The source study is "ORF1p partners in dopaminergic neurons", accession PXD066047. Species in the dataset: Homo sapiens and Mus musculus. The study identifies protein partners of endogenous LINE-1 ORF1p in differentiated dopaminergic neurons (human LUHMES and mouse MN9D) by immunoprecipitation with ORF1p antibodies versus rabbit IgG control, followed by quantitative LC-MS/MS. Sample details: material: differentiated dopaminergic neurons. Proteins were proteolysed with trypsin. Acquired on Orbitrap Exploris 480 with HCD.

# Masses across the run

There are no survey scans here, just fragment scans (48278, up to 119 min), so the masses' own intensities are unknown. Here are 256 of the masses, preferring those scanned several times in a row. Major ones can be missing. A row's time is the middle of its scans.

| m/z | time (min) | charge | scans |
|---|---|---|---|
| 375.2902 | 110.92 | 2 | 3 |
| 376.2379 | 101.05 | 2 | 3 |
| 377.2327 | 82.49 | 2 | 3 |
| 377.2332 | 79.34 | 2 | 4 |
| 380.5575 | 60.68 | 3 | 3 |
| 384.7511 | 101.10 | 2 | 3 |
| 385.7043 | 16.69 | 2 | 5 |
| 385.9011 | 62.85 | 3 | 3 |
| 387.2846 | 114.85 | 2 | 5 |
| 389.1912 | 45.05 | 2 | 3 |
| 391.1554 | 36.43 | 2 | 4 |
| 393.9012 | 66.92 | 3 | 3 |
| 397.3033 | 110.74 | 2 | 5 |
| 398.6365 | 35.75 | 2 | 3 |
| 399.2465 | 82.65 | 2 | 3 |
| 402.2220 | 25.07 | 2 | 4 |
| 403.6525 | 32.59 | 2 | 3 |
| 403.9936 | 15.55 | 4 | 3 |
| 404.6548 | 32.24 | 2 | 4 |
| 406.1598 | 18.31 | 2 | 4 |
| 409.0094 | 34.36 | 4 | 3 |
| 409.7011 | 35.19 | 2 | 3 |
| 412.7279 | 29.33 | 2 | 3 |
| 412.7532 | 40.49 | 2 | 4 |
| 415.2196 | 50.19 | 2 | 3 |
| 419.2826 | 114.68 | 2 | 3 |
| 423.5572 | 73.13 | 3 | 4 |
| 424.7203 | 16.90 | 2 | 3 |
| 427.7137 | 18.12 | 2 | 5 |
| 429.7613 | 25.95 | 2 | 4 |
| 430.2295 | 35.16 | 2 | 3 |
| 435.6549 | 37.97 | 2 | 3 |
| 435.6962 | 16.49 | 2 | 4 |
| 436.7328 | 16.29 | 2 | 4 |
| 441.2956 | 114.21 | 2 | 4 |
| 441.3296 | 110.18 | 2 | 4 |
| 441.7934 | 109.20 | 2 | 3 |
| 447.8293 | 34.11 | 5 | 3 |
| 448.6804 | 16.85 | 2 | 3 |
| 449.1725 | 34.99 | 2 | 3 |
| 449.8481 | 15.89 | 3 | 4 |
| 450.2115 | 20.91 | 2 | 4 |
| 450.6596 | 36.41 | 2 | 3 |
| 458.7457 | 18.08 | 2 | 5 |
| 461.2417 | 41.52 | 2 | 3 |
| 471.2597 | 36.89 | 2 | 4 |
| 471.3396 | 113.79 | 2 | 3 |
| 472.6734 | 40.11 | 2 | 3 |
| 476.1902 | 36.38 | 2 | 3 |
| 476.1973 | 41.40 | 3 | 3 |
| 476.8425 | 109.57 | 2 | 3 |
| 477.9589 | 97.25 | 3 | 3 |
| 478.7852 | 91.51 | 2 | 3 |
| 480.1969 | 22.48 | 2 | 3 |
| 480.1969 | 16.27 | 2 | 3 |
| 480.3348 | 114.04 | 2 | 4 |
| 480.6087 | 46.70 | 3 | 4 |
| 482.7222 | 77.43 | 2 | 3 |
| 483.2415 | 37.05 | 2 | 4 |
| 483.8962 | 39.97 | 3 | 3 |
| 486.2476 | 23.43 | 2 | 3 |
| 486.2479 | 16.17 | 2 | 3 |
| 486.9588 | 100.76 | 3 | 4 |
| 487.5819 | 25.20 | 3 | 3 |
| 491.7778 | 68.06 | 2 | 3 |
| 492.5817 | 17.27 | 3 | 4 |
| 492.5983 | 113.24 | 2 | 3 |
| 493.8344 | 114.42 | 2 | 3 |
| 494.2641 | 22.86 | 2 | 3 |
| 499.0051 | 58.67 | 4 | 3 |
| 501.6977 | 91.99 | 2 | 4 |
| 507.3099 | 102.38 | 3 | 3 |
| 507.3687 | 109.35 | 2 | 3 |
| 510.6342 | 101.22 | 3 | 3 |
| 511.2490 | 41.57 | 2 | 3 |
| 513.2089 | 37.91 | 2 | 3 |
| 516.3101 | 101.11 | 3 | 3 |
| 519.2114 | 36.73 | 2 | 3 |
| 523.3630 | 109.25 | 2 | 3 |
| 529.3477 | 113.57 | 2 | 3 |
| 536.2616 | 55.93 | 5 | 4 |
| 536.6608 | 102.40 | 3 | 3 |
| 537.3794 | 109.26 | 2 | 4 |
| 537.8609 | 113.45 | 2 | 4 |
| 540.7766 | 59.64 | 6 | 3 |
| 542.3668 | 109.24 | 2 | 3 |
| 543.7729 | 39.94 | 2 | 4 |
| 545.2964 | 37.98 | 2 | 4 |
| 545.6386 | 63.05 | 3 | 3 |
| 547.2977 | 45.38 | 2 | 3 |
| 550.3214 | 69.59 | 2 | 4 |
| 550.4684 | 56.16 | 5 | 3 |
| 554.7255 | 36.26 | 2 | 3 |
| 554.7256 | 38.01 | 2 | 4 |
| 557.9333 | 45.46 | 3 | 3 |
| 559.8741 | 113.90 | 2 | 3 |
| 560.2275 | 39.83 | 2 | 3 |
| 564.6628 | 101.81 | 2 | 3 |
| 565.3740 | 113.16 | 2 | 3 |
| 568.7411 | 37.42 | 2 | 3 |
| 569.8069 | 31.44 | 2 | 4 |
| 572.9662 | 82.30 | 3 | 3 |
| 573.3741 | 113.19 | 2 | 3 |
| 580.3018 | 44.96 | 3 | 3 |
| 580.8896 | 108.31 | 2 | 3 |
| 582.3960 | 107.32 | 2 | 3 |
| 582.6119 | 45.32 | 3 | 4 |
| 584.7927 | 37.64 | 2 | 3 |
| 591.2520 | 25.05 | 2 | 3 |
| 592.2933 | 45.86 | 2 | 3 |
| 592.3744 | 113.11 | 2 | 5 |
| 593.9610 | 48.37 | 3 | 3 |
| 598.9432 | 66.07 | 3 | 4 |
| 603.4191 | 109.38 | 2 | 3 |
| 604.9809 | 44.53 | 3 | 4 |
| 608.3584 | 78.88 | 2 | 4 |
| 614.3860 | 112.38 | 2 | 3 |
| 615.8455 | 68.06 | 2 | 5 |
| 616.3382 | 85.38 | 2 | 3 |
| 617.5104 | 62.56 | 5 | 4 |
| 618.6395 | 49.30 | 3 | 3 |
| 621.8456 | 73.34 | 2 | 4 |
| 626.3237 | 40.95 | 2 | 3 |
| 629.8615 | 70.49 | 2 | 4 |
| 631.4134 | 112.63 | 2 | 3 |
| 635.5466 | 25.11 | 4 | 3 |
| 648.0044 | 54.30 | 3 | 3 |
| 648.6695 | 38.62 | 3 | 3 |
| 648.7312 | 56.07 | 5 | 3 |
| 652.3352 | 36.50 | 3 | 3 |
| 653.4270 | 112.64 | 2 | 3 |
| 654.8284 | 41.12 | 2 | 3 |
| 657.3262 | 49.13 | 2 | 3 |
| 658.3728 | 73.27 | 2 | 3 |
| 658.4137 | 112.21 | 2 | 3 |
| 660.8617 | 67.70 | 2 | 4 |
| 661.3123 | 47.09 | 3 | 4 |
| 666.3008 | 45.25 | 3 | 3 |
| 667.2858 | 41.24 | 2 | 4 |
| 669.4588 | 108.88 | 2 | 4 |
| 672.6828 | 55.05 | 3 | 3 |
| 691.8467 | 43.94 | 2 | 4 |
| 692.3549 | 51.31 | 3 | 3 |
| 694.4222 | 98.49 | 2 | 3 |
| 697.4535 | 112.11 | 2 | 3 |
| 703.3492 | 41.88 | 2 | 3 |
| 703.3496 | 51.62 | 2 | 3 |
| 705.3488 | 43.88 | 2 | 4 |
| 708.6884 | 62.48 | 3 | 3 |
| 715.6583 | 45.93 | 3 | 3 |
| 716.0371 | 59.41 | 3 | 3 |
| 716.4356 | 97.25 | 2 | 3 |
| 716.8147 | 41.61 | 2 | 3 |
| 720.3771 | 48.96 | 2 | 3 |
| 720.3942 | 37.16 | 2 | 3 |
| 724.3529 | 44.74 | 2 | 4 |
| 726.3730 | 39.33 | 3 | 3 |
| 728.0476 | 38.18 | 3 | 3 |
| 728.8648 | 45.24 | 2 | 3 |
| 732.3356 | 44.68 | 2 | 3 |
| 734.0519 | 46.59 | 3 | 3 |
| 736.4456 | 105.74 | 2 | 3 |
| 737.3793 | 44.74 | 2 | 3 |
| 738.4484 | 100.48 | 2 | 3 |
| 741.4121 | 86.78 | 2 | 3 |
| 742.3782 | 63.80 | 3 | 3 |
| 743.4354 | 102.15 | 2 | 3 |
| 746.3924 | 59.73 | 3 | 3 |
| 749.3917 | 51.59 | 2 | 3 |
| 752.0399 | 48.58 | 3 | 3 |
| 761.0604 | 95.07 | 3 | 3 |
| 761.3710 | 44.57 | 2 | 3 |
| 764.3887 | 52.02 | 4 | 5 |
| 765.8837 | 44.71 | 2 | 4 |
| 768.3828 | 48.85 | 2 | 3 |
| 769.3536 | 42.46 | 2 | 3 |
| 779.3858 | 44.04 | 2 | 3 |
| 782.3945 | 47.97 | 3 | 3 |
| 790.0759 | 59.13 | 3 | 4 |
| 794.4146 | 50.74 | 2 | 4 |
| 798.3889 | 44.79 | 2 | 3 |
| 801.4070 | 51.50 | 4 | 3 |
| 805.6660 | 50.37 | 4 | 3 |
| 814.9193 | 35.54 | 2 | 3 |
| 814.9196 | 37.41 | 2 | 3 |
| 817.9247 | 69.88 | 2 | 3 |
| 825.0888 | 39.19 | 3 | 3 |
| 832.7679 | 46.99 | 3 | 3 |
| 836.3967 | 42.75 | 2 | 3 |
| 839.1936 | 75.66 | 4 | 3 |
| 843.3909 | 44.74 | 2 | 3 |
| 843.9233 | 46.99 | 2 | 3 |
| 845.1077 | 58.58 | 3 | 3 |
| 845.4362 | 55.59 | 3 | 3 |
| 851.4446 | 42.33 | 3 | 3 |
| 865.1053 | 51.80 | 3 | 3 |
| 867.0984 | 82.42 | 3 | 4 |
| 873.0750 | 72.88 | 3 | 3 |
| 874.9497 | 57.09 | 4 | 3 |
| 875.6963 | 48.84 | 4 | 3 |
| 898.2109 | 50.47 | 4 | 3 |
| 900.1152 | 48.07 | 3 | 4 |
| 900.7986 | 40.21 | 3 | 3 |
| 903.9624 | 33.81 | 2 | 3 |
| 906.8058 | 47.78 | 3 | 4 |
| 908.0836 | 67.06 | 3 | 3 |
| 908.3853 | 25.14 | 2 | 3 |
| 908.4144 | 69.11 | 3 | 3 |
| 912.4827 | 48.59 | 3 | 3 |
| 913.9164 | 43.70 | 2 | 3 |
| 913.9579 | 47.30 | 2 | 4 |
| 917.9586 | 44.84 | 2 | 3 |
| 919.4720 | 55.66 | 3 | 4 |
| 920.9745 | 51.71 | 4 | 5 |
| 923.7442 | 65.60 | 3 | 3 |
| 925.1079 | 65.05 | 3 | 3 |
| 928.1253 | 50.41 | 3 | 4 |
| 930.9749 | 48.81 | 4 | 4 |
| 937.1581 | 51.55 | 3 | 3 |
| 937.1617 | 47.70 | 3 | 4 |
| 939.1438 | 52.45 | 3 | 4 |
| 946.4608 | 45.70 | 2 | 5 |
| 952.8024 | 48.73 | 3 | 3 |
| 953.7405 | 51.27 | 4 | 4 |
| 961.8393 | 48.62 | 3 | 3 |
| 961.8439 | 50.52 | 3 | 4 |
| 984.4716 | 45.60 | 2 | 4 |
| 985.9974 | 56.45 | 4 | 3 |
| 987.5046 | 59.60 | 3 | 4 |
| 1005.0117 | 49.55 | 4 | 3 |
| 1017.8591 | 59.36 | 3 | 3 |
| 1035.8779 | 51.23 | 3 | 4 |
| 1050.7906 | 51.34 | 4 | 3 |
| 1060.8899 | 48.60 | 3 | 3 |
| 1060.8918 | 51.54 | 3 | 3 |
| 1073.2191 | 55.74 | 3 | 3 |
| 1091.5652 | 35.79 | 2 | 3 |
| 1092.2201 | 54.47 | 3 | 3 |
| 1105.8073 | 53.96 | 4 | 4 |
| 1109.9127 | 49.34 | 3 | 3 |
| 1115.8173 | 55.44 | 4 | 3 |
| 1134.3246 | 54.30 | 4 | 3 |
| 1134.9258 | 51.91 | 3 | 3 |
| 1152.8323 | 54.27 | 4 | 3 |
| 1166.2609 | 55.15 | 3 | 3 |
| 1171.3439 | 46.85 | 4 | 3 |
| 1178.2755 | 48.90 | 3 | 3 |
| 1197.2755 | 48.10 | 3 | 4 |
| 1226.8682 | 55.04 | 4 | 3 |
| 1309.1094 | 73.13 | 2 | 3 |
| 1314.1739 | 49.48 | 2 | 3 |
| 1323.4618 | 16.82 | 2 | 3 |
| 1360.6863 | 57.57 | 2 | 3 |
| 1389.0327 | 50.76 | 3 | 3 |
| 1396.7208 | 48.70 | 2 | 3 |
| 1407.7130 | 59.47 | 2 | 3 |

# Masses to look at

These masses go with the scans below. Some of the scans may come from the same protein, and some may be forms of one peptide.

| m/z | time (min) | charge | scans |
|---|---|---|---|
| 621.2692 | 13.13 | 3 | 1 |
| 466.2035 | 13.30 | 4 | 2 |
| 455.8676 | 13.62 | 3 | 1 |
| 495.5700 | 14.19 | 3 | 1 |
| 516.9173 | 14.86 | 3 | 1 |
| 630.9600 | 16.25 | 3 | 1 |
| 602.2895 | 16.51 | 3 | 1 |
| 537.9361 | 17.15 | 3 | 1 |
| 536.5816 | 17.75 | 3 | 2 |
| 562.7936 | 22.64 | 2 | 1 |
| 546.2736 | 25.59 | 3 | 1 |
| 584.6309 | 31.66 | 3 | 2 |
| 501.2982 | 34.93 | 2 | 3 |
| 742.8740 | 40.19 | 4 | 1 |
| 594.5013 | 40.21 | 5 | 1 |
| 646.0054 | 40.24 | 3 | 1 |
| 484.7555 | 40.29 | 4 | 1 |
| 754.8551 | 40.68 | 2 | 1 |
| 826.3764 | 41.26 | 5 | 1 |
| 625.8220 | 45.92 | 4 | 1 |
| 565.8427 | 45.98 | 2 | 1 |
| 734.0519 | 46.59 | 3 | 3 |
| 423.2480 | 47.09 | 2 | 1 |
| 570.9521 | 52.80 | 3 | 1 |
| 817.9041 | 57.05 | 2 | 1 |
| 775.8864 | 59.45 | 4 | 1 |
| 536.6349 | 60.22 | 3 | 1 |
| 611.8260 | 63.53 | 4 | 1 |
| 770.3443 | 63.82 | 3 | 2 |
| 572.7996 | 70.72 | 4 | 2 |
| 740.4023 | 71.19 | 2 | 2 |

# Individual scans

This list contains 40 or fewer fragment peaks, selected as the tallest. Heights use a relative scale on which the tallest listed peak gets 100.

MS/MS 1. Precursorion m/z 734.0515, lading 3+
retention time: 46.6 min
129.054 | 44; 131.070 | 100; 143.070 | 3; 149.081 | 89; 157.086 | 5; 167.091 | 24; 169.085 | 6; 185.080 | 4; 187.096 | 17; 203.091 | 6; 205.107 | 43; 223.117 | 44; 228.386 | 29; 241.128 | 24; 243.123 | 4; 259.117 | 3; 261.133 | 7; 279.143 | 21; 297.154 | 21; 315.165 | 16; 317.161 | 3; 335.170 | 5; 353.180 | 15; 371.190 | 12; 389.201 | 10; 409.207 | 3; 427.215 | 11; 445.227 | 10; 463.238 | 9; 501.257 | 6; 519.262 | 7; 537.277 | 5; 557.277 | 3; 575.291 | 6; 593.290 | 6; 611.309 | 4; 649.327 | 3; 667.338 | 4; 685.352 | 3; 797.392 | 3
Peaks accounted for: no ion series assigned
Putative peptide: unknown

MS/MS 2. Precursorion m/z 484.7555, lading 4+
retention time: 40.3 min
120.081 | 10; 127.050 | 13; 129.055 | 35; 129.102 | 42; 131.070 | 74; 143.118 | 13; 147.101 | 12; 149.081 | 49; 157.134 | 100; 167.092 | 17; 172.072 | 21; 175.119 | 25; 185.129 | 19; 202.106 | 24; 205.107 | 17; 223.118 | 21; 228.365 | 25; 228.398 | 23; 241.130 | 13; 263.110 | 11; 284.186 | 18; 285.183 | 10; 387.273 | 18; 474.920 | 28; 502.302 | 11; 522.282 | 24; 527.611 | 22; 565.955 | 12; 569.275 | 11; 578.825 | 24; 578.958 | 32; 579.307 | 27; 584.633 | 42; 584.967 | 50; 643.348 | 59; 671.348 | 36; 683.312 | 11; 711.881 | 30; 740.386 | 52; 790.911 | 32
Peaks accounted for: a2+ (157.134); internal GN (172.072); y1+ (175.119); b2+ (185.129); y3+ (387.273); y12+++ (474.920); y4+ (502.302); y9++ (522.282); y14+++ (527.611); y10++ (578.825); y16+++ (584.633); y16+++ isotope (584.967); y11++ (643.348); y12++ (711.881); y13++ (740.386); y14++ (790.911)
Putative peptide: ALGNTGHEIGRQAEDVIR [99%]
From: Dermokine (DMKN, Q6E0U4)

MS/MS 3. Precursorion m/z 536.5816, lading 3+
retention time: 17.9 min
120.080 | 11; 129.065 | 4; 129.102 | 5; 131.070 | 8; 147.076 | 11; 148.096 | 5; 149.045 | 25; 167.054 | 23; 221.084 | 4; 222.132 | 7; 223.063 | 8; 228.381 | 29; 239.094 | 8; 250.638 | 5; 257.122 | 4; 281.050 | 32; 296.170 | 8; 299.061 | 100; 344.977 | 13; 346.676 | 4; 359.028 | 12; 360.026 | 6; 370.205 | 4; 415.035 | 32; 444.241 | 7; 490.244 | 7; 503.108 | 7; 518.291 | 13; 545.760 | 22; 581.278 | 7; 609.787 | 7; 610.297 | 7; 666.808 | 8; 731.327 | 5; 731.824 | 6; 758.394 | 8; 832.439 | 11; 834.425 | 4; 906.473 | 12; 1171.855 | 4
Peaks accounted for: immonium F (120.080); y2-H2O+ (129.065); y2+ (147.076); b11++ (545.760); b12++ (581.278); b13++ (609.787); b14++ (666.808); b15++ (731.327); b15++ isotope (731.824)
Putative peptide: FGQGVHHAAGQAGNEAG [85%]
From: Suprabasin (SBSN, Q6UWP8)

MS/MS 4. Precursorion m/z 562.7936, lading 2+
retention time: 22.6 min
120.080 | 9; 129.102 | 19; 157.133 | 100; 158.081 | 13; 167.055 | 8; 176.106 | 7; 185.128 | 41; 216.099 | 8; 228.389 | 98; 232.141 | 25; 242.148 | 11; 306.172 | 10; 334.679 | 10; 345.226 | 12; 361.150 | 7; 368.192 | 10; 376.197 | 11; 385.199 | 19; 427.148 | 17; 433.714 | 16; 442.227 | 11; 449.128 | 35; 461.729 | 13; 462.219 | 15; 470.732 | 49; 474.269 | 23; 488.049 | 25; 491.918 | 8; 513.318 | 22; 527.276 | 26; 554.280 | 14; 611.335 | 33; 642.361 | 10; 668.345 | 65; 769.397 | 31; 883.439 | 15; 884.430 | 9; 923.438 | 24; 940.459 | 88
Against scan 2, the neutral mass is about 811.42 Da lighter. Recurring here: that scan's b2+. Shifted by that mass, divided by the ion's charge: that scan's y12++ to 306.172 (y5++ here), y13++ to 334.679 (y6++ here), y14++ to 385.199 (y7++ here).
Peaks accounted for: a2+ (157.133); b2+ (185.128); internal NT (216.099); y2+ (232.141); b3+ (242.148); y5++ (306.172); y6++ (334.679); y3+ (345.226); y7-H2O++ (376.197); y7++ (385.199); y8-NH3++ (433.714); y8++ (442.227); y9-H2O++ (461.729); y9-NH3++ (462.219); y9++ (470.732); y4+ (474.269); y10++ (527.276); p-NH3++ (554.280); y5+ (611.335); y6+ (668.345); y7+ (769.397); y8+ (883.439); y9-NH3+ (923.438); y9+ (940.459)
Putative peptide: ALGNTGHEIGR [99%]
From: Dermokine (DMKN, Q6E0U4)

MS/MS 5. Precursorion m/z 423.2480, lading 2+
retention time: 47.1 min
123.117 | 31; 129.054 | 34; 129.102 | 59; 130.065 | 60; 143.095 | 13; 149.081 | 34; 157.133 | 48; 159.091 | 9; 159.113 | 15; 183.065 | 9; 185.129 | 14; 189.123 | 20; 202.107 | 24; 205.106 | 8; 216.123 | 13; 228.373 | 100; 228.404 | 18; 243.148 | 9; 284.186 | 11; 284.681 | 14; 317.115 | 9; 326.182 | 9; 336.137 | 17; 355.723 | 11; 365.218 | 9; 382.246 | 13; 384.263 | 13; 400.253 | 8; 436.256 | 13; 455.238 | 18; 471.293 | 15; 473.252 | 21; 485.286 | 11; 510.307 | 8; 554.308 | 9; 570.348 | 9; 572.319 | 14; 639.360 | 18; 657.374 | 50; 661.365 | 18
Peaks accounted for: a2+ (157.133); immonium W (159.091); b2+ (185.129); y2+ (189.123); b4+ (384.263); internal KAWS (473.252); b5+ (570.348); b6-H2O+ (639.360); b6+ (657.374); y6+ (661.365)
Putative peptide: ALKAWSVA [95%]
From: Albumin (ALB, P02769, Bos taurus), a common contaminant

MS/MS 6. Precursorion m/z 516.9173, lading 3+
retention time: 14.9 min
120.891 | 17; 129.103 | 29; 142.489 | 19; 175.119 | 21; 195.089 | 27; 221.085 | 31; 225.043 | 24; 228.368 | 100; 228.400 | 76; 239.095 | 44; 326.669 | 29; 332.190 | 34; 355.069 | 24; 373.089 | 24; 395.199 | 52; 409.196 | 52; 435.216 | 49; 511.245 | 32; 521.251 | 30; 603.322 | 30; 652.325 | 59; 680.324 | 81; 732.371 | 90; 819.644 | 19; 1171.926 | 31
Peaks accounted for: y1+ (175.119); b8++ (409.196); y7++ (435.216); p-NH3+++ (511.245); y5+ (603.322); a7+ (652.325); b7+ (680.324); y6+ (732.371)
Putative peptide: GGRQGSHHEQSVNR [90%]
From: Filaggrin (FLG, P20930), a common contaminant

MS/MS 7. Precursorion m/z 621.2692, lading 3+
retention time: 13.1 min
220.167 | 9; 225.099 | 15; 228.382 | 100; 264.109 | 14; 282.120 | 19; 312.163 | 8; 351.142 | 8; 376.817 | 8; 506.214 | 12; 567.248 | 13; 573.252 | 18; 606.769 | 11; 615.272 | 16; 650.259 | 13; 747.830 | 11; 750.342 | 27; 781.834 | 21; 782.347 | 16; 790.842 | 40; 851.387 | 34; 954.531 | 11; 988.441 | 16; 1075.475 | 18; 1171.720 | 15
Peaks accounted for: internal HS (225.099); b3-H2O+ (264.109); b3+ (282.120); b4-H2O+ (351.142); b10++ (506.214); y16+++ (573.252); y11++ (606.769); p-H2O+++ (615.272); b7+ (650.259); y7+ (750.342); y15-H2O++ (781.834); y15++ (790.842); y8+ (851.387); y9+ (988.441); y10+ (1075.475)
Putative peptide: SGHSGSHHSHTTSQGRSD [90%]
From: Filaggrin (FLG, P20930), a common contaminant

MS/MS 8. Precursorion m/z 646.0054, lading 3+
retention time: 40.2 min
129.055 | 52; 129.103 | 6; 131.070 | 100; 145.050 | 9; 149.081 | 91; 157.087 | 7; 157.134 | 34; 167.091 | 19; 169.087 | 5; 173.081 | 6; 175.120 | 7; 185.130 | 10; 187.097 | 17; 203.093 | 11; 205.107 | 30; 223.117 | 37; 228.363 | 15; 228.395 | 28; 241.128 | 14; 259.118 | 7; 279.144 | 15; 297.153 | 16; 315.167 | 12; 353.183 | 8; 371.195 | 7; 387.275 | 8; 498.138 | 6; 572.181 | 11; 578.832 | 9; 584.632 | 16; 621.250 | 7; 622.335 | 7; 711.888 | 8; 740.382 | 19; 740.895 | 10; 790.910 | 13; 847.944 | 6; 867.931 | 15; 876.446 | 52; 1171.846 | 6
Same neutral mass as scan 2, at another charge and at about the same time. Shared peaks include scan 2's b2+, y1+, y3+, y10++, y12++, y13++, y14++ and y16+++.
Peaks accounted for: a2+ (157.134); y1+ (175.120); b2+ (185.130); y3+ (387.275); y10++ (578.832); y16+++ (584.632); y12++ (711.888); y13++ (740.382); y14++ (790.910); y15++ (847.944); y16-NH3++ (867.931); y16++ (876.446)
Putative peptide: ALGNTGHEIGRQAEDVIR [90%]
From: Dermokine (DMKN, Q6E0U4)

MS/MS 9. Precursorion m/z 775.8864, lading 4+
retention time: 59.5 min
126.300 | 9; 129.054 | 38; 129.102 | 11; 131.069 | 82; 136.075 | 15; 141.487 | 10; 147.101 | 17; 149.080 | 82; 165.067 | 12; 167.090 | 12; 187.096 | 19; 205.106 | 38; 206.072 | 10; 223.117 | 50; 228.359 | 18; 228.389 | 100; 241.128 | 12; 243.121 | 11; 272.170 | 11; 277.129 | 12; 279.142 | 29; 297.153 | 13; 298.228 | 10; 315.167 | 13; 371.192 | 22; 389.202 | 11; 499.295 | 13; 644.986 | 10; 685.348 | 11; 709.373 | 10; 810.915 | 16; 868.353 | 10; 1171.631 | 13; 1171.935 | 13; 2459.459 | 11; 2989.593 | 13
Peaks accounted for: y1-H2O+ (129.102); b3-H2O+ (279.142); b3+ (297.153); y14++ (810.915)
Putative peptide: QPADLDSLEKLDPGGLLNSDHRVSHEEK with an M+1 precursor [35%] or QPADLDSLEKLDPGGLLN[+0.9840]SDHRVSHEEK [20%] or Q[+0.9840]PADLDSLEKLDPGGLLNSDHRVSHEEK [5%]
The extra dalton could be deamidation or an isotope peak.
From: Microtubule-actin cross-linking factor 1, isoforms 6/7 (MACF1, O94854), if the peptide is right

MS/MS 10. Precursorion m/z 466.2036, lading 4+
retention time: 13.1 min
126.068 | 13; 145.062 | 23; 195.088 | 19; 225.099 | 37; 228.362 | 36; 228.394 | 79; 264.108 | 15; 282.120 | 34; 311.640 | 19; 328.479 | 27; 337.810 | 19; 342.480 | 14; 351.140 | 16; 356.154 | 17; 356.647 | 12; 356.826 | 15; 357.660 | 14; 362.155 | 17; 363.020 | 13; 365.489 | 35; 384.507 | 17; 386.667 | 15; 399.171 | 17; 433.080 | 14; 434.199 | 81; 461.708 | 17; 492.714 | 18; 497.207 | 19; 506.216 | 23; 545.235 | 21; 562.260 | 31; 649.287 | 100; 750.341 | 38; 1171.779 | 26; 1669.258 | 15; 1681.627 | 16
Same neutral mass as scan 7, in a different charge state and at about the same time. Shared peaks include that scan's b3+, b10++ and y7+.
Peaks accounted for: b2+ (145.062); internal GH (195.088); internal HS (225.099); b3-H2O+ (264.108); b3+ (282.120); b10+++ (337.810); b4-H2O+ (351.140); internal SHH (362.155); y4+ (434.199); p-H2O++++ (461.708); b10-H2O++ (497.207); b10++ (506.216); y5-NH3+ (545.235); y5+ (562.260); y6+ (649.287); y7+ (750.341)
Putative peptide: SGHSGSHHSHTTSQGRSD [90%]
From: Filaggrin (FLG, P20930), a common contaminant

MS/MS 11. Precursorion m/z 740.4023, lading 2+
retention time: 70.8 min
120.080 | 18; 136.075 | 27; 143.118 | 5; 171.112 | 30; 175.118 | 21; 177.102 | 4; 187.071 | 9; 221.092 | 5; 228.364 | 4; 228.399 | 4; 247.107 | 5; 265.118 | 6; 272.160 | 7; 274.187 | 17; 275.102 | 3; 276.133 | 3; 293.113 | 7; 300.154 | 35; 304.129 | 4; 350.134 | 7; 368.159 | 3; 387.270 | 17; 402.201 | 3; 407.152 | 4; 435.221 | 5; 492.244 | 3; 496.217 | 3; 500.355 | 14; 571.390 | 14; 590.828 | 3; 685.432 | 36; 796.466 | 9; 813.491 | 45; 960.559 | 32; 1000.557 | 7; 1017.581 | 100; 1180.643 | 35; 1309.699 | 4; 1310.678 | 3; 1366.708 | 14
Peaks accounted for: immonium F (120.080); immonium Y (136.075); a2+ (143.118); b2+ (171.112); y1+ (175.118); internal GE (187.071); internal YG (221.092); internal EY-CO (265.118); a3+ (272.160); y2+ (274.187); internal EY-H2O (275.102); internal FQ (276.133); internal EY (293.113); b3+ (300.154); internal GEY (350.134); internal YGF (368.159); y3+ (387.270); internal GEYG (407.152); internal YGFQ (496.217); y4+ (500.355); y5+ (571.390); y10++ (590.828); y6+ (685.432); y7-NH3+ (796.466); y7+ (813.491); y8+ (960.559); y9-NH3+ (1000.557); y9+ (1017.581); y10+ (1180.643); y12+ (1366.708)
Putative peptide: LGEYGFQNALIVR [95%]
From: Albumin (ALB, P02769, Bos taurus), a common contaminant

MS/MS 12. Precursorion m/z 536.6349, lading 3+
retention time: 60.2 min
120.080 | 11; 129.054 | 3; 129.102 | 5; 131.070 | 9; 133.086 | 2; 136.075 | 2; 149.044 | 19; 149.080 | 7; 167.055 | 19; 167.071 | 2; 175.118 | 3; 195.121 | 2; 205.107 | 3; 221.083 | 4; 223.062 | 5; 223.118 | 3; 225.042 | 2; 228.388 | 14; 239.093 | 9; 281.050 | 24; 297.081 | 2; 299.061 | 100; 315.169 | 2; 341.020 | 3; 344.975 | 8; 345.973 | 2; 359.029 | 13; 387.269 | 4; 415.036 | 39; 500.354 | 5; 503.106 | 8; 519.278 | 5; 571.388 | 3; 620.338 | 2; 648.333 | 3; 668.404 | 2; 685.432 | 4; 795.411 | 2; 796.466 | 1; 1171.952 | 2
Compared with scan 11, the neutral mass is about 128.09 Da heavier. Shared peaks include scan 11's y1+, y3+, y4+, y5+ and y6+.
Peaks accounted for: immonium F (120.080); immonium Y (136.075); y1+ (175.118); y3+ (387.269); y4+ (500.354); y5+ (571.388); a6+ (620.338); b6+ (648.333); y6-NH3+ (668.404); y6+ (685.432); y7-NH3+ (796.466)
Putative peptide: KLGEYGFQNALIVR [75%] or KLGEYGFQNAILVR [15%]
These differ only by I and L, which have the same mass.
From: Albumin (ALB, P02769, Bos taurus), a common contaminant

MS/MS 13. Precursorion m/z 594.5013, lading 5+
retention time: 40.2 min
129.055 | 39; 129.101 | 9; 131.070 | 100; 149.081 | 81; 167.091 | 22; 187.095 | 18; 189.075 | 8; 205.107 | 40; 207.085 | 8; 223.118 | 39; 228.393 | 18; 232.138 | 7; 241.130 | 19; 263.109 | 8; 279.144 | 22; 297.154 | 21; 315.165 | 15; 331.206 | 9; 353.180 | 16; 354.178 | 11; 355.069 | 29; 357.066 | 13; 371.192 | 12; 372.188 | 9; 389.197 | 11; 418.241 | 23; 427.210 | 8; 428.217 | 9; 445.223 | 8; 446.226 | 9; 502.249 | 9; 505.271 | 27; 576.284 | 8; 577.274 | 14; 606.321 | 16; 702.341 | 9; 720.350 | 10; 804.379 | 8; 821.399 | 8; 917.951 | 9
Peaks accounted for: y2+ (232.138); y3+ (331.206); y4+ (418.241); y5+ (505.271); y6+ (606.321); y7-H2O+ (702.341); y7+ (720.350); y8-NH3+ (804.379); y8+ (821.399)
Putative peptide: LSADKLSSNHYKYPASAQSVTNTSSVGR [90%]
From: Isoform 2 of Actin filament-associated protein 1 (AFAP1, Q8N556-2)

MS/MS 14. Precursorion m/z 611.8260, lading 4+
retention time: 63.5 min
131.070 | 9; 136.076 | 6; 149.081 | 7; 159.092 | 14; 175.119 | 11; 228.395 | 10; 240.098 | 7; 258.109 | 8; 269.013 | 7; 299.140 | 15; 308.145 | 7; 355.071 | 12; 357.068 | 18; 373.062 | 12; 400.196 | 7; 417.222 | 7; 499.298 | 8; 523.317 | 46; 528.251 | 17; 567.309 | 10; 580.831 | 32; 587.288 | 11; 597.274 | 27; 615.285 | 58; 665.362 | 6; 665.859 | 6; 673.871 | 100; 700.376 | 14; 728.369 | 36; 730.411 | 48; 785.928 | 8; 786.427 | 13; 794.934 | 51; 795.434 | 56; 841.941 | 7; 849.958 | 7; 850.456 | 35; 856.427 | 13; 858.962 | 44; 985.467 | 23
Peaks accounted for: immonium Y (136.076); immonium W (159.092); y1+ (175.119); internal EQ-H2O (240.098); internal EQ (258.109); b5-H2O++ (299.140); b5++ (308.145); b3+ (400.196); y4+ (499.298); y8++ (523.317); b4+ (528.251); y9++ (580.831); a5+ (587.288); b5-H2O+ (597.274); b5+ (615.285); y10-NH3++ (665.362); y10-NH3++ isotope (665.859); y10++ (673.871); a6+ (700.376); b6+ (728.369); y11++ (730.411); y12-H2O++ (785.928); y12-NH3++ (786.427); y12++ (794.934); y12++ isotope (795.434); y13-H2O++ (849.958); y13-NH3++ (850.456); b7+ (856.427); y13++ (858.962); b8+ (985.467)
Putative peptide: RNEQSLQEIWDYVKRPNLR [99%]
From: LINE-1 retrotransposable element ORF1 protein (L1RE1, Q9UN81)

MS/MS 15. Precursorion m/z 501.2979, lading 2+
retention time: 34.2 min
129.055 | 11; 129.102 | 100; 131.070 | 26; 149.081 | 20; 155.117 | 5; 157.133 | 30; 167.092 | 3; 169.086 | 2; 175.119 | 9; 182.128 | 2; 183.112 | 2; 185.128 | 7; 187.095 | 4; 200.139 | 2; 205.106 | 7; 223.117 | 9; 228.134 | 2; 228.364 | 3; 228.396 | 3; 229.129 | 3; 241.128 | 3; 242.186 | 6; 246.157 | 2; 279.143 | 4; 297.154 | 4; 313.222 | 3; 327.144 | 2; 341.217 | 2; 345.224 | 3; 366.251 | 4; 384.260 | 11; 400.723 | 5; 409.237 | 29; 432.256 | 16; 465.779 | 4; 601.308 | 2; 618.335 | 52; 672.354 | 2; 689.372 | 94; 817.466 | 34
Against scan 5, the neutral mass is about 156.10 Da heavier. Recurring here: that scan's b2+ and b4+. Shifted by that mass: that scan's y2+ to 345.224 (y3+ here), y6+ to 817.466 (y7+ here).
Peaks accounted for: a2+ (157.133); y1+ (175.119); b2+ (185.128); internal KA (200.139); y2-NH3+ (229.129); internal LK (242.186); y2+ (246.157); b3+ (313.222); y3+ (345.224); b4-H2O+ (366.251); b4+ (384.260); y7-NH3++ (400.723); y7++ (409.237); y4+ (432.256); y8++ (465.779); y5-NH3+ (601.308); y5+ (618.335); y6+ (689.372); y7+ (817.466)
Putative peptide: ALKAWSVAR [99%]
From: Albumin (ALB, P02769, Bos taurus), a common contaminant

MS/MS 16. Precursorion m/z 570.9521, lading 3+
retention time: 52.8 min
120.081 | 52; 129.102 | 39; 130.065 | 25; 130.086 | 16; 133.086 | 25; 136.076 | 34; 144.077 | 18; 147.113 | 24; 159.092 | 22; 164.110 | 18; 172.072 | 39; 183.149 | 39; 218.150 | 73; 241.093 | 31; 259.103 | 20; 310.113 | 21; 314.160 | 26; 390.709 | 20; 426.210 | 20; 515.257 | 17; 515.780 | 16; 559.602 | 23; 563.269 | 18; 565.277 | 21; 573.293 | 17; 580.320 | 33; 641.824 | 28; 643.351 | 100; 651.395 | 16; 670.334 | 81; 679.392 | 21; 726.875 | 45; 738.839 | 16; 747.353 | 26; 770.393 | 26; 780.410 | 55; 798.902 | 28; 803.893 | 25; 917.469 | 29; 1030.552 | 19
Peaks accounted for: immonium F (120.081); y1-H2O+ (129.102); y1-NH3+ (130.086); y1+ (147.113); y2+ (218.150); y10++ (515.780); p-NH3+++ (565.277); y11++ (573.293); y9+ (917.469); y10+ (1030.552)
Putative peptide: AEFFADIALAPM[+15.9949]EAAK [55%]
From: Solute carrier family 25 member 3 (SLC25A3, Q00325), if the peptide is right

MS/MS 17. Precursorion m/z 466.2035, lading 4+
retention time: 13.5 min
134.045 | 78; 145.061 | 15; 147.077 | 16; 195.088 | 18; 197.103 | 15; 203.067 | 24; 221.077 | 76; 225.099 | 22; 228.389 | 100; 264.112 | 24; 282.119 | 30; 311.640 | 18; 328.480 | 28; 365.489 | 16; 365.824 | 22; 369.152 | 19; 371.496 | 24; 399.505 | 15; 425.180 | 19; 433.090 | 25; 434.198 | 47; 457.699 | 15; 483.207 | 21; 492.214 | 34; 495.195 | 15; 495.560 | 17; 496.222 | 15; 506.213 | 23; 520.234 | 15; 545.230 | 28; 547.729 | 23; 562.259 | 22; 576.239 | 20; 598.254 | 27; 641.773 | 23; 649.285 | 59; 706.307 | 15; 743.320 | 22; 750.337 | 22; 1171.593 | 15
Same precursor as scan 10 and at about the same time. The peaks in common include that scan's b2+, b3+, b10++, y4+, y5+, y6+ and y7+.
Peaks accounted for: y1+ (134.045); b2+ (145.061); internal GH (195.088); internal HS-CO (197.103); y2-H2O+ (203.067); y2+ (221.077); internal HS (225.099); b3-H2O+ (264.112); b3+ (282.119); b4+ (369.152); b11+++ (371.496); y4+ (434.198); b6-H2O+ (495.195); b10++ (506.213); y5-NH3+ (545.230); b11-H2O++ (547.729); y5+ (562.259); b12-H2O++ (598.254); b13-H2O++ (641.773); y6+ (649.285); b15++ (743.320); y7+ (750.337)
Putative peptide: SGHSGSHHSHTTSQGRSD [99%]
From: Filaggrin (FLG, P20930), a common contaminant

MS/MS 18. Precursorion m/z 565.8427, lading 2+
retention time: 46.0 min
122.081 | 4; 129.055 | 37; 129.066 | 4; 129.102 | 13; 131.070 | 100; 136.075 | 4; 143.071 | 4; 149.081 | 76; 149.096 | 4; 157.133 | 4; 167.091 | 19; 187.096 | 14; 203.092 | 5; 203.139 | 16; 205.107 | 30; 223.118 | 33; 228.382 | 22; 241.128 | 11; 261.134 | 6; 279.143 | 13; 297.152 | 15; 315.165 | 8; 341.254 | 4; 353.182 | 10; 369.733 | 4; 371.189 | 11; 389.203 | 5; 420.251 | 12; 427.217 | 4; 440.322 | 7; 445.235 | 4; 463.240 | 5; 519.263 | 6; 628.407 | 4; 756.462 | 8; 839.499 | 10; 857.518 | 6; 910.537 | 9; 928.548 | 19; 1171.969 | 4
Peaks accounted for: y2+ (203.139); b3+ (341.254); b7-H2O++ (369.733); b8-H2O++ (420.251); b4+ (440.322); b6+ (628.407); b7+ (756.462); b8-H2O+ (839.499); b8+ (857.518); b9-H2O+ (910.537); b9+ (928.548)
Putative peptide: KLVVSTQTALA [99%]
From: Albumin (ALB, P02769, Bos taurus), a common contaminant

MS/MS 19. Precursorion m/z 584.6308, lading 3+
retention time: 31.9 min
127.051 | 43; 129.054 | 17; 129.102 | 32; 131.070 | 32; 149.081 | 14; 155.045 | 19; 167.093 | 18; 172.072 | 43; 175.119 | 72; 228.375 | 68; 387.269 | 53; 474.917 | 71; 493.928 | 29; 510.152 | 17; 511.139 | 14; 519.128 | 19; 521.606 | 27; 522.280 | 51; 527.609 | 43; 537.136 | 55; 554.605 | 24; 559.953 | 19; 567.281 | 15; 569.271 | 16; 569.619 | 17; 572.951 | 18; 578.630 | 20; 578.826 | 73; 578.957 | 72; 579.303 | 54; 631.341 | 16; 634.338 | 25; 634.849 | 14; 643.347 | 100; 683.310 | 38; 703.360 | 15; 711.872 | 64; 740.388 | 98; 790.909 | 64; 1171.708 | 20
Compared with scan 2, the neutral mass is about 184.12 Da lighter. The peaks in common include scan 2's y3+, y9++, y10++, y11++, y12++, y13++, y14++ and y14+++.
Peaks accounted for: b2-NH3+ (155.045); b2+ (172.072); y1+ (175.119); y3+ (387.269); y13+++ (493.928); y9++ (522.280); y14+++ (527.609); p-H2O+++ (578.630); y10++ (578.826); p-NH3+++ (578.957); y5+ (631.341); y11-H2O++ (634.338); y11++ (643.347); b13++ (683.310); y12-NH3++ (703.360); y12++ (711.872); y13++ (740.388); y14++ (790.909)
Putative peptide: GNTGHEIGRQAEDVIR [99%]
From: Dermokine (DMKN, Q6E0U4)

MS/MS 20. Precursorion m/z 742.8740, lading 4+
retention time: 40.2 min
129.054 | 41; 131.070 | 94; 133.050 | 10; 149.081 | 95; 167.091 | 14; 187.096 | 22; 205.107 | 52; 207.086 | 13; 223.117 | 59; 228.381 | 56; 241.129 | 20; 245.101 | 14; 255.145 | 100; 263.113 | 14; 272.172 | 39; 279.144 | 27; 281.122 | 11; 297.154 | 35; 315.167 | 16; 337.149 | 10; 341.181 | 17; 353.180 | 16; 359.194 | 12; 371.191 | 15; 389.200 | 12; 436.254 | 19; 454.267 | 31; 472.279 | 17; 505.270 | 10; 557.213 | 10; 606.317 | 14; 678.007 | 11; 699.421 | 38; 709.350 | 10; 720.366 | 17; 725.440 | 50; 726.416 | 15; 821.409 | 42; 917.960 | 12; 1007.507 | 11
Same neutral mass as scan 13, in a different charge state and at about the same time. Shared peaks include scan 13's y5+, y6+, y7+ and y8+.
Peaks accounted for: y5+ (505.270); y6+ (606.317); y7+ (720.366); y8+ (821.409); y10+ (1007.507)
Putative peptide: LSADKLSSNHYKYPASAQSVTNTSSVGR [60%]
From: Isoform 2 of Actin filament-associated protein 1 (AFAP1, Q8N556-2), if the peptide is right

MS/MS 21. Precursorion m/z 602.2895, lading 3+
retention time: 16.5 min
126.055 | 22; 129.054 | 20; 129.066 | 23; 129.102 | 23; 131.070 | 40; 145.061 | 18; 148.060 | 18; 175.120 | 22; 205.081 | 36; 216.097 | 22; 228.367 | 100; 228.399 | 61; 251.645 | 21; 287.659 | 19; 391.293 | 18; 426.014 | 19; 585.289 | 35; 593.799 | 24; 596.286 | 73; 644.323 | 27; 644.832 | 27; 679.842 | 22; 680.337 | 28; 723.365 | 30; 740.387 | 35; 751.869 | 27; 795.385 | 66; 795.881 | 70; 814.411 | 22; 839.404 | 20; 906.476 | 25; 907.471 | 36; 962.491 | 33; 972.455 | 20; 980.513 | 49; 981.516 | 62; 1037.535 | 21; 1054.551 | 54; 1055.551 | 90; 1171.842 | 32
Peaks accounted for: y1+ (175.120); b2+ (216.097); y4++ (251.645); y11-NH3++ (585.289); y11++ (593.799); p-H2O+++ (596.286); y12++ (644.323); y13++ (679.842); y14++ (723.365); y15++ (751.869); y16++ (795.385); y16++ isotope (795.881)
Putative peptide: QSSGSATNVASTPDNRGR [90%]
From: Isoform 2 of CLIP-associating protein 1 (CLASP1, Q7Z460-2) (or a close relative)

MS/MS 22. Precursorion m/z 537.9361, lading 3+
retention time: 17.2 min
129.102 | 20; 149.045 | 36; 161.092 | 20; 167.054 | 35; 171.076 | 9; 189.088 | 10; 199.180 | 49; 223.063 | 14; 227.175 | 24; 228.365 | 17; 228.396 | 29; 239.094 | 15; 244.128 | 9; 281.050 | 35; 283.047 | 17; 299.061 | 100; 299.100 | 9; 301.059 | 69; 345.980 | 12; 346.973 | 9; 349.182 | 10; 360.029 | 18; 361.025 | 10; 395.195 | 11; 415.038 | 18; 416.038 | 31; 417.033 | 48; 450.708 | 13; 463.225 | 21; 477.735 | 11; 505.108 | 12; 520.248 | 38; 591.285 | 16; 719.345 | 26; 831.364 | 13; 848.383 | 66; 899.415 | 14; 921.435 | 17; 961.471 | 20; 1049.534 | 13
Peaks accounted for: a2+ (161.092); b2-H2O+ (171.076); b2+ (189.088); y3+ (349.182); y5+ (463.225); y6+ (520.248); b17++ (719.345); y11+ (921.435); b11-H2O+ (961.471); y12+ (1049.534)
Putative peptide: TSSSSIKGSSGLGGGSSR [90%]
From: Keratin, type I cytoskeletal 17 (KRT17, Q04695) (or a close relative), a common contaminant

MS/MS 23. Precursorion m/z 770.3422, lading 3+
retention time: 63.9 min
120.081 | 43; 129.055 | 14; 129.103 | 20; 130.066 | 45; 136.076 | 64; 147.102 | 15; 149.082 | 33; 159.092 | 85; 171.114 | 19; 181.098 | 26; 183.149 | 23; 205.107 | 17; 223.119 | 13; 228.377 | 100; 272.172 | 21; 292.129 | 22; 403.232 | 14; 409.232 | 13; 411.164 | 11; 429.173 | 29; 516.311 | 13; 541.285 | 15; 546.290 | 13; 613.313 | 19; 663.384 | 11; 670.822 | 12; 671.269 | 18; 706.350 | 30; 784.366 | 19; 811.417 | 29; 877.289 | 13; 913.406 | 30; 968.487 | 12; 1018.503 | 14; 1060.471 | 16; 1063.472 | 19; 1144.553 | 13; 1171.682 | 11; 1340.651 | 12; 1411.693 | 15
Peaks accounted for: immonium F (120.081); immonium Y (136.076); immonium W (159.092); b2+ (292.129); y4-H2O+ (411.164); y4+ (429.173); y6+ (671.269); y7+ (784.366); y8+ (913.406); y9+ (1060.471); b9+ (1063.472)
Putative peptide: YQKLGDEDNWFEINQHTGD [90%]
From: Desmocollin-1 (DSC1, Q08554), a common contaminant

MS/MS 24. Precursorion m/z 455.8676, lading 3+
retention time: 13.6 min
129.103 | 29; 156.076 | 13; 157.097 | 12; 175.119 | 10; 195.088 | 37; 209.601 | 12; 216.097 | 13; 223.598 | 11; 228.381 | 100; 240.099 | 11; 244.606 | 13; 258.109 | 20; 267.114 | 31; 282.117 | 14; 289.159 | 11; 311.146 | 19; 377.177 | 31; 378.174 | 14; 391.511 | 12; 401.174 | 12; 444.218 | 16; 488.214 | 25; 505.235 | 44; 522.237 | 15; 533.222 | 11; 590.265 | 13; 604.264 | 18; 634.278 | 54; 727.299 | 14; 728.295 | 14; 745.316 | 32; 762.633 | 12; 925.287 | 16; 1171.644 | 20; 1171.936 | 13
Peaks accounted for: b3++ (195.088); internal QS (216.097); b4++ (223.598); y4-NH3++ (244.606); b5-H2O++ (258.109); b5++ (267.114); internal HGS (282.117); y3+ (377.177); y4-NH3+ (488.214); y4+ (505.235); b5+ (533.222); b6+ (604.264); y5+ (634.278); y6-NH3+ (745.316)
Putative peptide: NHHGSAQEQSRD [99%]
From: Filaggrin (FLG, P20930), a common contaminant

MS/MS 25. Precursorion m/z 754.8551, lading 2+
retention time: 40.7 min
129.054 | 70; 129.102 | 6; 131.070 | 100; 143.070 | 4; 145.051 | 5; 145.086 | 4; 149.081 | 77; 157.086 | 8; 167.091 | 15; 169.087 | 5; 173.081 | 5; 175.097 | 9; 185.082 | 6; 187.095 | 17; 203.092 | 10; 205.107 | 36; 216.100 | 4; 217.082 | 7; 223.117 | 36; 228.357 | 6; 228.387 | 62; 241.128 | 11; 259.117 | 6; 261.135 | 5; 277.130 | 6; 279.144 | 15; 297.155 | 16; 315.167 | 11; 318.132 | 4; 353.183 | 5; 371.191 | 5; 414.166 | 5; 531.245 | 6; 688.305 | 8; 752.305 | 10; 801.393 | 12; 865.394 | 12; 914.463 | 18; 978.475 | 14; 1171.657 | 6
Peaks accounted for: b2+ (217.082); b3+ (318.132); b4-H2O+ (414.166); b5+ (531.245); y6-CH4SO+ (688.305); y6+ (752.305); y7-CH4SO+ (801.393); y7+ (865.394); y8+ (978.475)
Putative peptide: SETNVILSM[+15.9949]DNNR [75%]
From: Keratin, type II cytoskeletal 1 (KRT1, P04264) (or a close relative), a common contaminant, if the peptide is right

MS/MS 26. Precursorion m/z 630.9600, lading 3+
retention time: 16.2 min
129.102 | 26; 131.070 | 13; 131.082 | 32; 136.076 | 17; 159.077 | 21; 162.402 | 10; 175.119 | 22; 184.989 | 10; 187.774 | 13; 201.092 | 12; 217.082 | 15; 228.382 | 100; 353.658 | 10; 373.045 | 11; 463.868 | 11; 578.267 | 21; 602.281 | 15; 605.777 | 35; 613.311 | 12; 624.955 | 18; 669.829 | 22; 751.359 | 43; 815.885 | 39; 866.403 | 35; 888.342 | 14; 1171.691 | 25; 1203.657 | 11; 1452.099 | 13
Peaks accounted for: a2+ (131.082); immonium Y (136.076); b2+ (159.077); y1+ (175.119); internal SE (217.082); y9++ (605.777); p-NH3+++ (624.955); y10++ (669.829); y11++ (751.359); y12++ (815.885); y13++ (866.403)
Putative peptide: SATEYKNEEYQRSER with an M+1 precursor [90%]
From: YTH domain-containing protein 1 (YTHDC1, Q96MU7)

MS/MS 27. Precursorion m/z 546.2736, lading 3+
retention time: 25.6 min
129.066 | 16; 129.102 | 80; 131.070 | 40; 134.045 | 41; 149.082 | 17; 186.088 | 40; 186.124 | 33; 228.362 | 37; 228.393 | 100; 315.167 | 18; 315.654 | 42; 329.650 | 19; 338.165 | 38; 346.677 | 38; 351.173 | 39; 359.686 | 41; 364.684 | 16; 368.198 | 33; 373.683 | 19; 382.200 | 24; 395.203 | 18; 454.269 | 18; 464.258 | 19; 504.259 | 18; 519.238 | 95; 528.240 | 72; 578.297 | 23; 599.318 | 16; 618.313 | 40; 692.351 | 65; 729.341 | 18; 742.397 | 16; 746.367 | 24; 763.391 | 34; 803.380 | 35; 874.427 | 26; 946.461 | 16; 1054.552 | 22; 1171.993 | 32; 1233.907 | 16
Peaks accounted for: internal AG (129.066); y1+ (134.045); internal NA (186.088); internal GK (186.124); internal GKE (315.167); b7-NH3++ (338.165); b7++ (346.677); y7-H2O++ (364.684); y7++ (373.683); b8++ (382.200); b5+ (464.258); y5+ (519.238); b6+ (578.297); y6+ (618.313); b7+ (692.351); y7-NH3+ (729.341); y7+ (746.367); b8+ (763.391); y8+ (803.380); y9+ (874.427)
Putative peptide: LGHGVNNAAGQVGKEAD [99%]
From: Suprabasin (SBSN, Q6UWP8)

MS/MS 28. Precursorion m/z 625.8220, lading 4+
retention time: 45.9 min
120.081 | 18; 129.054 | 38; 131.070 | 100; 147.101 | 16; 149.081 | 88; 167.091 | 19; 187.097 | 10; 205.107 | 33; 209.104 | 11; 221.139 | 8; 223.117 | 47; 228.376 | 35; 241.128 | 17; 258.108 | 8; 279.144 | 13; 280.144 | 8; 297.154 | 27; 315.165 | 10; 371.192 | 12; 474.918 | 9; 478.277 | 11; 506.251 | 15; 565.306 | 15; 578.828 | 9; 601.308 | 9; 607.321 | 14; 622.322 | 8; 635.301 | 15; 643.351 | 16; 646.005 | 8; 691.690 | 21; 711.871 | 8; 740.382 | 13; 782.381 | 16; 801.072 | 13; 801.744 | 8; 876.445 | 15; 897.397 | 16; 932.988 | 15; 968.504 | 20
Relative to scan 8, the neutral mass is about 564.26 Da heavier. The peaks in common include scan 8's y10++, y12++, y13++ and y16++.
Peaks accounted for: y12+++ (474.918); y10++ (578.828); y17+++ (622.322); y11++ (643.351); y18+++ (646.005); y19+++ (691.690); y12++ (711.871); y13++ (740.382); y23+++ (801.072); y16++ (876.445); y17++ (932.988); y18++ (968.504)
Putative peptide: VGEAAHALGNTGHEIGRQAEDVIR [90%]
From: Dermokine (DMKN, Q6E0U4)

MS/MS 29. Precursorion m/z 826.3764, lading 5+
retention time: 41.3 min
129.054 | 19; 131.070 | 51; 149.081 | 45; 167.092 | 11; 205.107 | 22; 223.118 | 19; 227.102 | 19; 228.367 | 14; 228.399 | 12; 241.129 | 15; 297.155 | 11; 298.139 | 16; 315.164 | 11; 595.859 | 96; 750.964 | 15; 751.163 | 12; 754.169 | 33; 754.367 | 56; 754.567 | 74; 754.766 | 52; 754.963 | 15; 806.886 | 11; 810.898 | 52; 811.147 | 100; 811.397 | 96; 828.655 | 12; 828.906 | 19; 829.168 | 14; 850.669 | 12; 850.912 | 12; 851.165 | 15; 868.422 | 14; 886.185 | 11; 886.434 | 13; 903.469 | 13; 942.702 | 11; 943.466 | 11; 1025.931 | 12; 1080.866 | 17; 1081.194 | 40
Peaks accounted for: b3+ (298.139); y14++ (828.906); y15++ (886.434); y25+++ (943.466)
Putative peptide: AEPEAGEEQ[+0.9840]AGDDRDSGGPVLQFDYEAVANRLFEMASR [30%] or AEPEAGEEQAGDDRDSGGPVLQ[+0.9840]FDYEAVANRLFEMASR [25%]
From: Ribosomal RNA processing protein 1 homolog A (RRP1, P56182), if the peptide is right

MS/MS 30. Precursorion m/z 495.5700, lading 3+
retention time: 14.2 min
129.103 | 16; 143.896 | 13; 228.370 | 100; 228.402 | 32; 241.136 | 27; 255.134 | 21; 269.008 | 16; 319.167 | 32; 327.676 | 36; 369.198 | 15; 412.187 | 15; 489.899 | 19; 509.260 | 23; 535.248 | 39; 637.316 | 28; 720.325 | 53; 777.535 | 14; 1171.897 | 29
Peaks accounted for: b4++ (255.134); y3+ (319.167); p-NH3+++ (489.899); b4+ (509.260); y5+ (535.248); b6+ (637.316); y7+ (720.325)
Putative peptide: RHSQAGQGQSEGSR [90%]
From: Filaggrin (FLG, P20930), a common contaminant

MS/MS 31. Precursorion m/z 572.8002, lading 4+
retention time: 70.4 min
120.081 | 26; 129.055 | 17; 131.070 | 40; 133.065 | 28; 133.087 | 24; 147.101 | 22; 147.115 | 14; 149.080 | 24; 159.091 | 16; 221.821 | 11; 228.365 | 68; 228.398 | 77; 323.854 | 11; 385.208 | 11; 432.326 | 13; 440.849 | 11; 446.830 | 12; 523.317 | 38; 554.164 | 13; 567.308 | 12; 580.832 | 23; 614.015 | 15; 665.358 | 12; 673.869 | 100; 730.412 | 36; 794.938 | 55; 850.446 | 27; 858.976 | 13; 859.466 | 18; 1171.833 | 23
Compared with scan 14, the neutral mass is about 156.10 Da lighter. The peaks in common include that scan's y8++, y9++, y10++, y11++, y12++ and y13++.
Peaks accounted for: immonium W (159.091); y8++ (523.317); y9++ (580.832); y10-NH3++ (665.358); y10++ (673.869); y11++ (730.412); y12++ (794.938); y13-NH3++ (850.446); y13++ (858.976)
Putative peptide: NEQSLQEIWDYVKRPNLR [90%]
From: LINE-1 retrotransposable element ORF1 protein (L1RE1, Q9UN81)

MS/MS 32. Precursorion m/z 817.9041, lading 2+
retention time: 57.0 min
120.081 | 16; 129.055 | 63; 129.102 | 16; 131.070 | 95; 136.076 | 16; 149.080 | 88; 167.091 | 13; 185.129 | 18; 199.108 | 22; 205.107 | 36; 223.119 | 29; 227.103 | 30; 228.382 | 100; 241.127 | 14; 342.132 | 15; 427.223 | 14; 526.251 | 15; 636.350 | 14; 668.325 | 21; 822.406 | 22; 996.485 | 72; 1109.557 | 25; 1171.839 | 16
Peaks accounted for: immonium Y (136.076); b2+ (185.129); internal DPE (342.132); internal PEIS (427.223); b5+ (526.251); y5+ (636.350); y12++ (668.325); y7+ (822.406); y9+ (996.485); y10+ (1109.557)
Putative peptide: ALDPEISSGEGLRYQ [90%]
From: Desmocollin-1 (DSC1, Q08554), a common contaminant

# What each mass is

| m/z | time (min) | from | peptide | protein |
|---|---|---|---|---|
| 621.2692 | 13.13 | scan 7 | SGHSGSHHSHTTSQGRSD | FLG, a contaminant |
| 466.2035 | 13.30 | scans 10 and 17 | SGHSGSHHSHTTSQGRSD | FLG, a contaminant |
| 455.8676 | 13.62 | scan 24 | NHHGSAQEQSRD | FLG, a contaminant |
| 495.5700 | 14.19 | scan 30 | RHSQAGQGQSEGSR | FLG, a contaminant |
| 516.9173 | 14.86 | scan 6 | GGRQGSHHEQSVNR | FLG, a contaminant |
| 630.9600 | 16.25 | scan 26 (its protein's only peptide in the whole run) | SATEYKNEEYQRSER with an M+1 precursor | YTHDC1 (rests on one peptide) |
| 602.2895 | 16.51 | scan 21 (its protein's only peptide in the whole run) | QSSGSATNVASTPDNRGR | CLASP1 (or a close relative) (rests on one peptide) |
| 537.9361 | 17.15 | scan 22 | TSSSSIKGSSGLGGGSSR | KRT17 (or a close relative), a contaminant |
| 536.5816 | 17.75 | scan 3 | FGQGVHHAAGQAGNEAG | SBSN |
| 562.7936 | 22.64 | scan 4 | ALGNTGHEIGR | DMKN |
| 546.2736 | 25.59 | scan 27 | LGHGVNNAAGQVGKEAD | SBSN |
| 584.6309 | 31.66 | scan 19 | GNTGHEIGRQAEDVIR | DMKN |
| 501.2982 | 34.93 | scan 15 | ALKAWSVAR | ALB of Bos taurus, a contaminant |
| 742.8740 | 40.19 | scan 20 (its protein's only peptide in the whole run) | LSADKLSSNHYKYPASAQSVTNTSSVGR (uncertain) | AFAP1, if the peptide is right (rests on one peptide) |
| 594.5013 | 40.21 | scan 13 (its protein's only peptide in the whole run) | LSADKLSSNHYKYPASAQSVTNTSSVGR | AFAP1 (rests on one peptide) |
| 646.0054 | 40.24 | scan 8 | ALGNTGHEIGRQAEDVIR | DMKN |
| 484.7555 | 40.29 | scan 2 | ALGNTGHEIGRQAEDVIR | DMKN |
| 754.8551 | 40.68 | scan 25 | SETNVILSM[+15.9949]DNNR (uncertain) | KRT1 (or a close relative), a contaminant, if the peptide is right |
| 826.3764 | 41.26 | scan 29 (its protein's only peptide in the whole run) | AEPEAGEEQ[+0.9840]AGDDRDSGGPVLQFDYEAVANRLFEMASR (only a guess) | RRP1, if the peptide is right (rests on one peptide) |
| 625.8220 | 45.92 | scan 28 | VGEAAHALGNTGHEIGRQAEDVIR | DMKN |
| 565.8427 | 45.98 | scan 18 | KLVVSTQTALA | ALB of Bos taurus, a contaminant |
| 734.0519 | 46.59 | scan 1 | no label | - |
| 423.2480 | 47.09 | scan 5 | ALKAWSVA | ALB of Bos taurus, a contaminant |
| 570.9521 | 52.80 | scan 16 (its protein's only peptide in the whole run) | AEFFADIALAPM[+15.9949]EAAK (uncertain) | SLC25A3, if the peptide is right (rests on one peptide) |
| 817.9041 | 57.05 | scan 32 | ALDPEISSGEGLRYQ | DSC1, a contaminant |
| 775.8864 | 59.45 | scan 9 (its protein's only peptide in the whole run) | QPADLDSLEKLDPGGLLNSDHRVSHEEK with an M+1 precursor (only a guess) | MACF1, if the peptide is right (rests on one peptide) |
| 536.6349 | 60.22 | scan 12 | KLGEYGFQNALIVR (I or L uncertain) | ALB of Bos taurus, a contaminant |
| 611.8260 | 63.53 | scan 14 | RNEQSLQEIWDYVKRPNLR | L1RE1 |
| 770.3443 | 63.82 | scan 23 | YQKLGDEDNWFEINQHTGD | DSC1, a contaminant |
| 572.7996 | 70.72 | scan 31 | NEQSLQEIWDYVKRPNLR | L1RE1 |
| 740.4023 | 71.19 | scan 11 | LGEYGFQNALIVR | ALB of Bos taurus, a contaminant |

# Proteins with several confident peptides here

- Scans 2, 4, 8, 19 and 28: 4 peptides of Dermokine (DMKN, Q6E0U4). These scans cover residues 99-122 of its 476 residues.
- Scans 3 and 27: 2 peptides of Suprabasin (SBSN, Q6UWP8). These scans cover residues 115-131 and 170-186 of its 590 residues.
- Scans 5, 11, 12, 15 and 18: 5 peptides of Albumin (ALB, P02769, Bos taurus), a common contaminant. These scans cover residues 233-241, 420-433 and 597-607 of its 607 residues.
- Scans 6, 7, 10, 17, 24 and 30: 4 peptides of Filaggrin (FLG, P20930), a common contaminant. These scans cover residues 525-556, 644-655 and 924-937 of its 4061 residues.
- Scans 14 and 31: 2 peptides of LINE-1 retrotransposable element ORF1 protein (L1RE1, Q9UN81). These scans cover residues 141-159 of its 338 residues.
- Scans 23 and 32: 2 peptides of Desmocollin-1 (DSC1, Q08554), a common contaminant. These scans cover residues 495-526 of its 894 residues.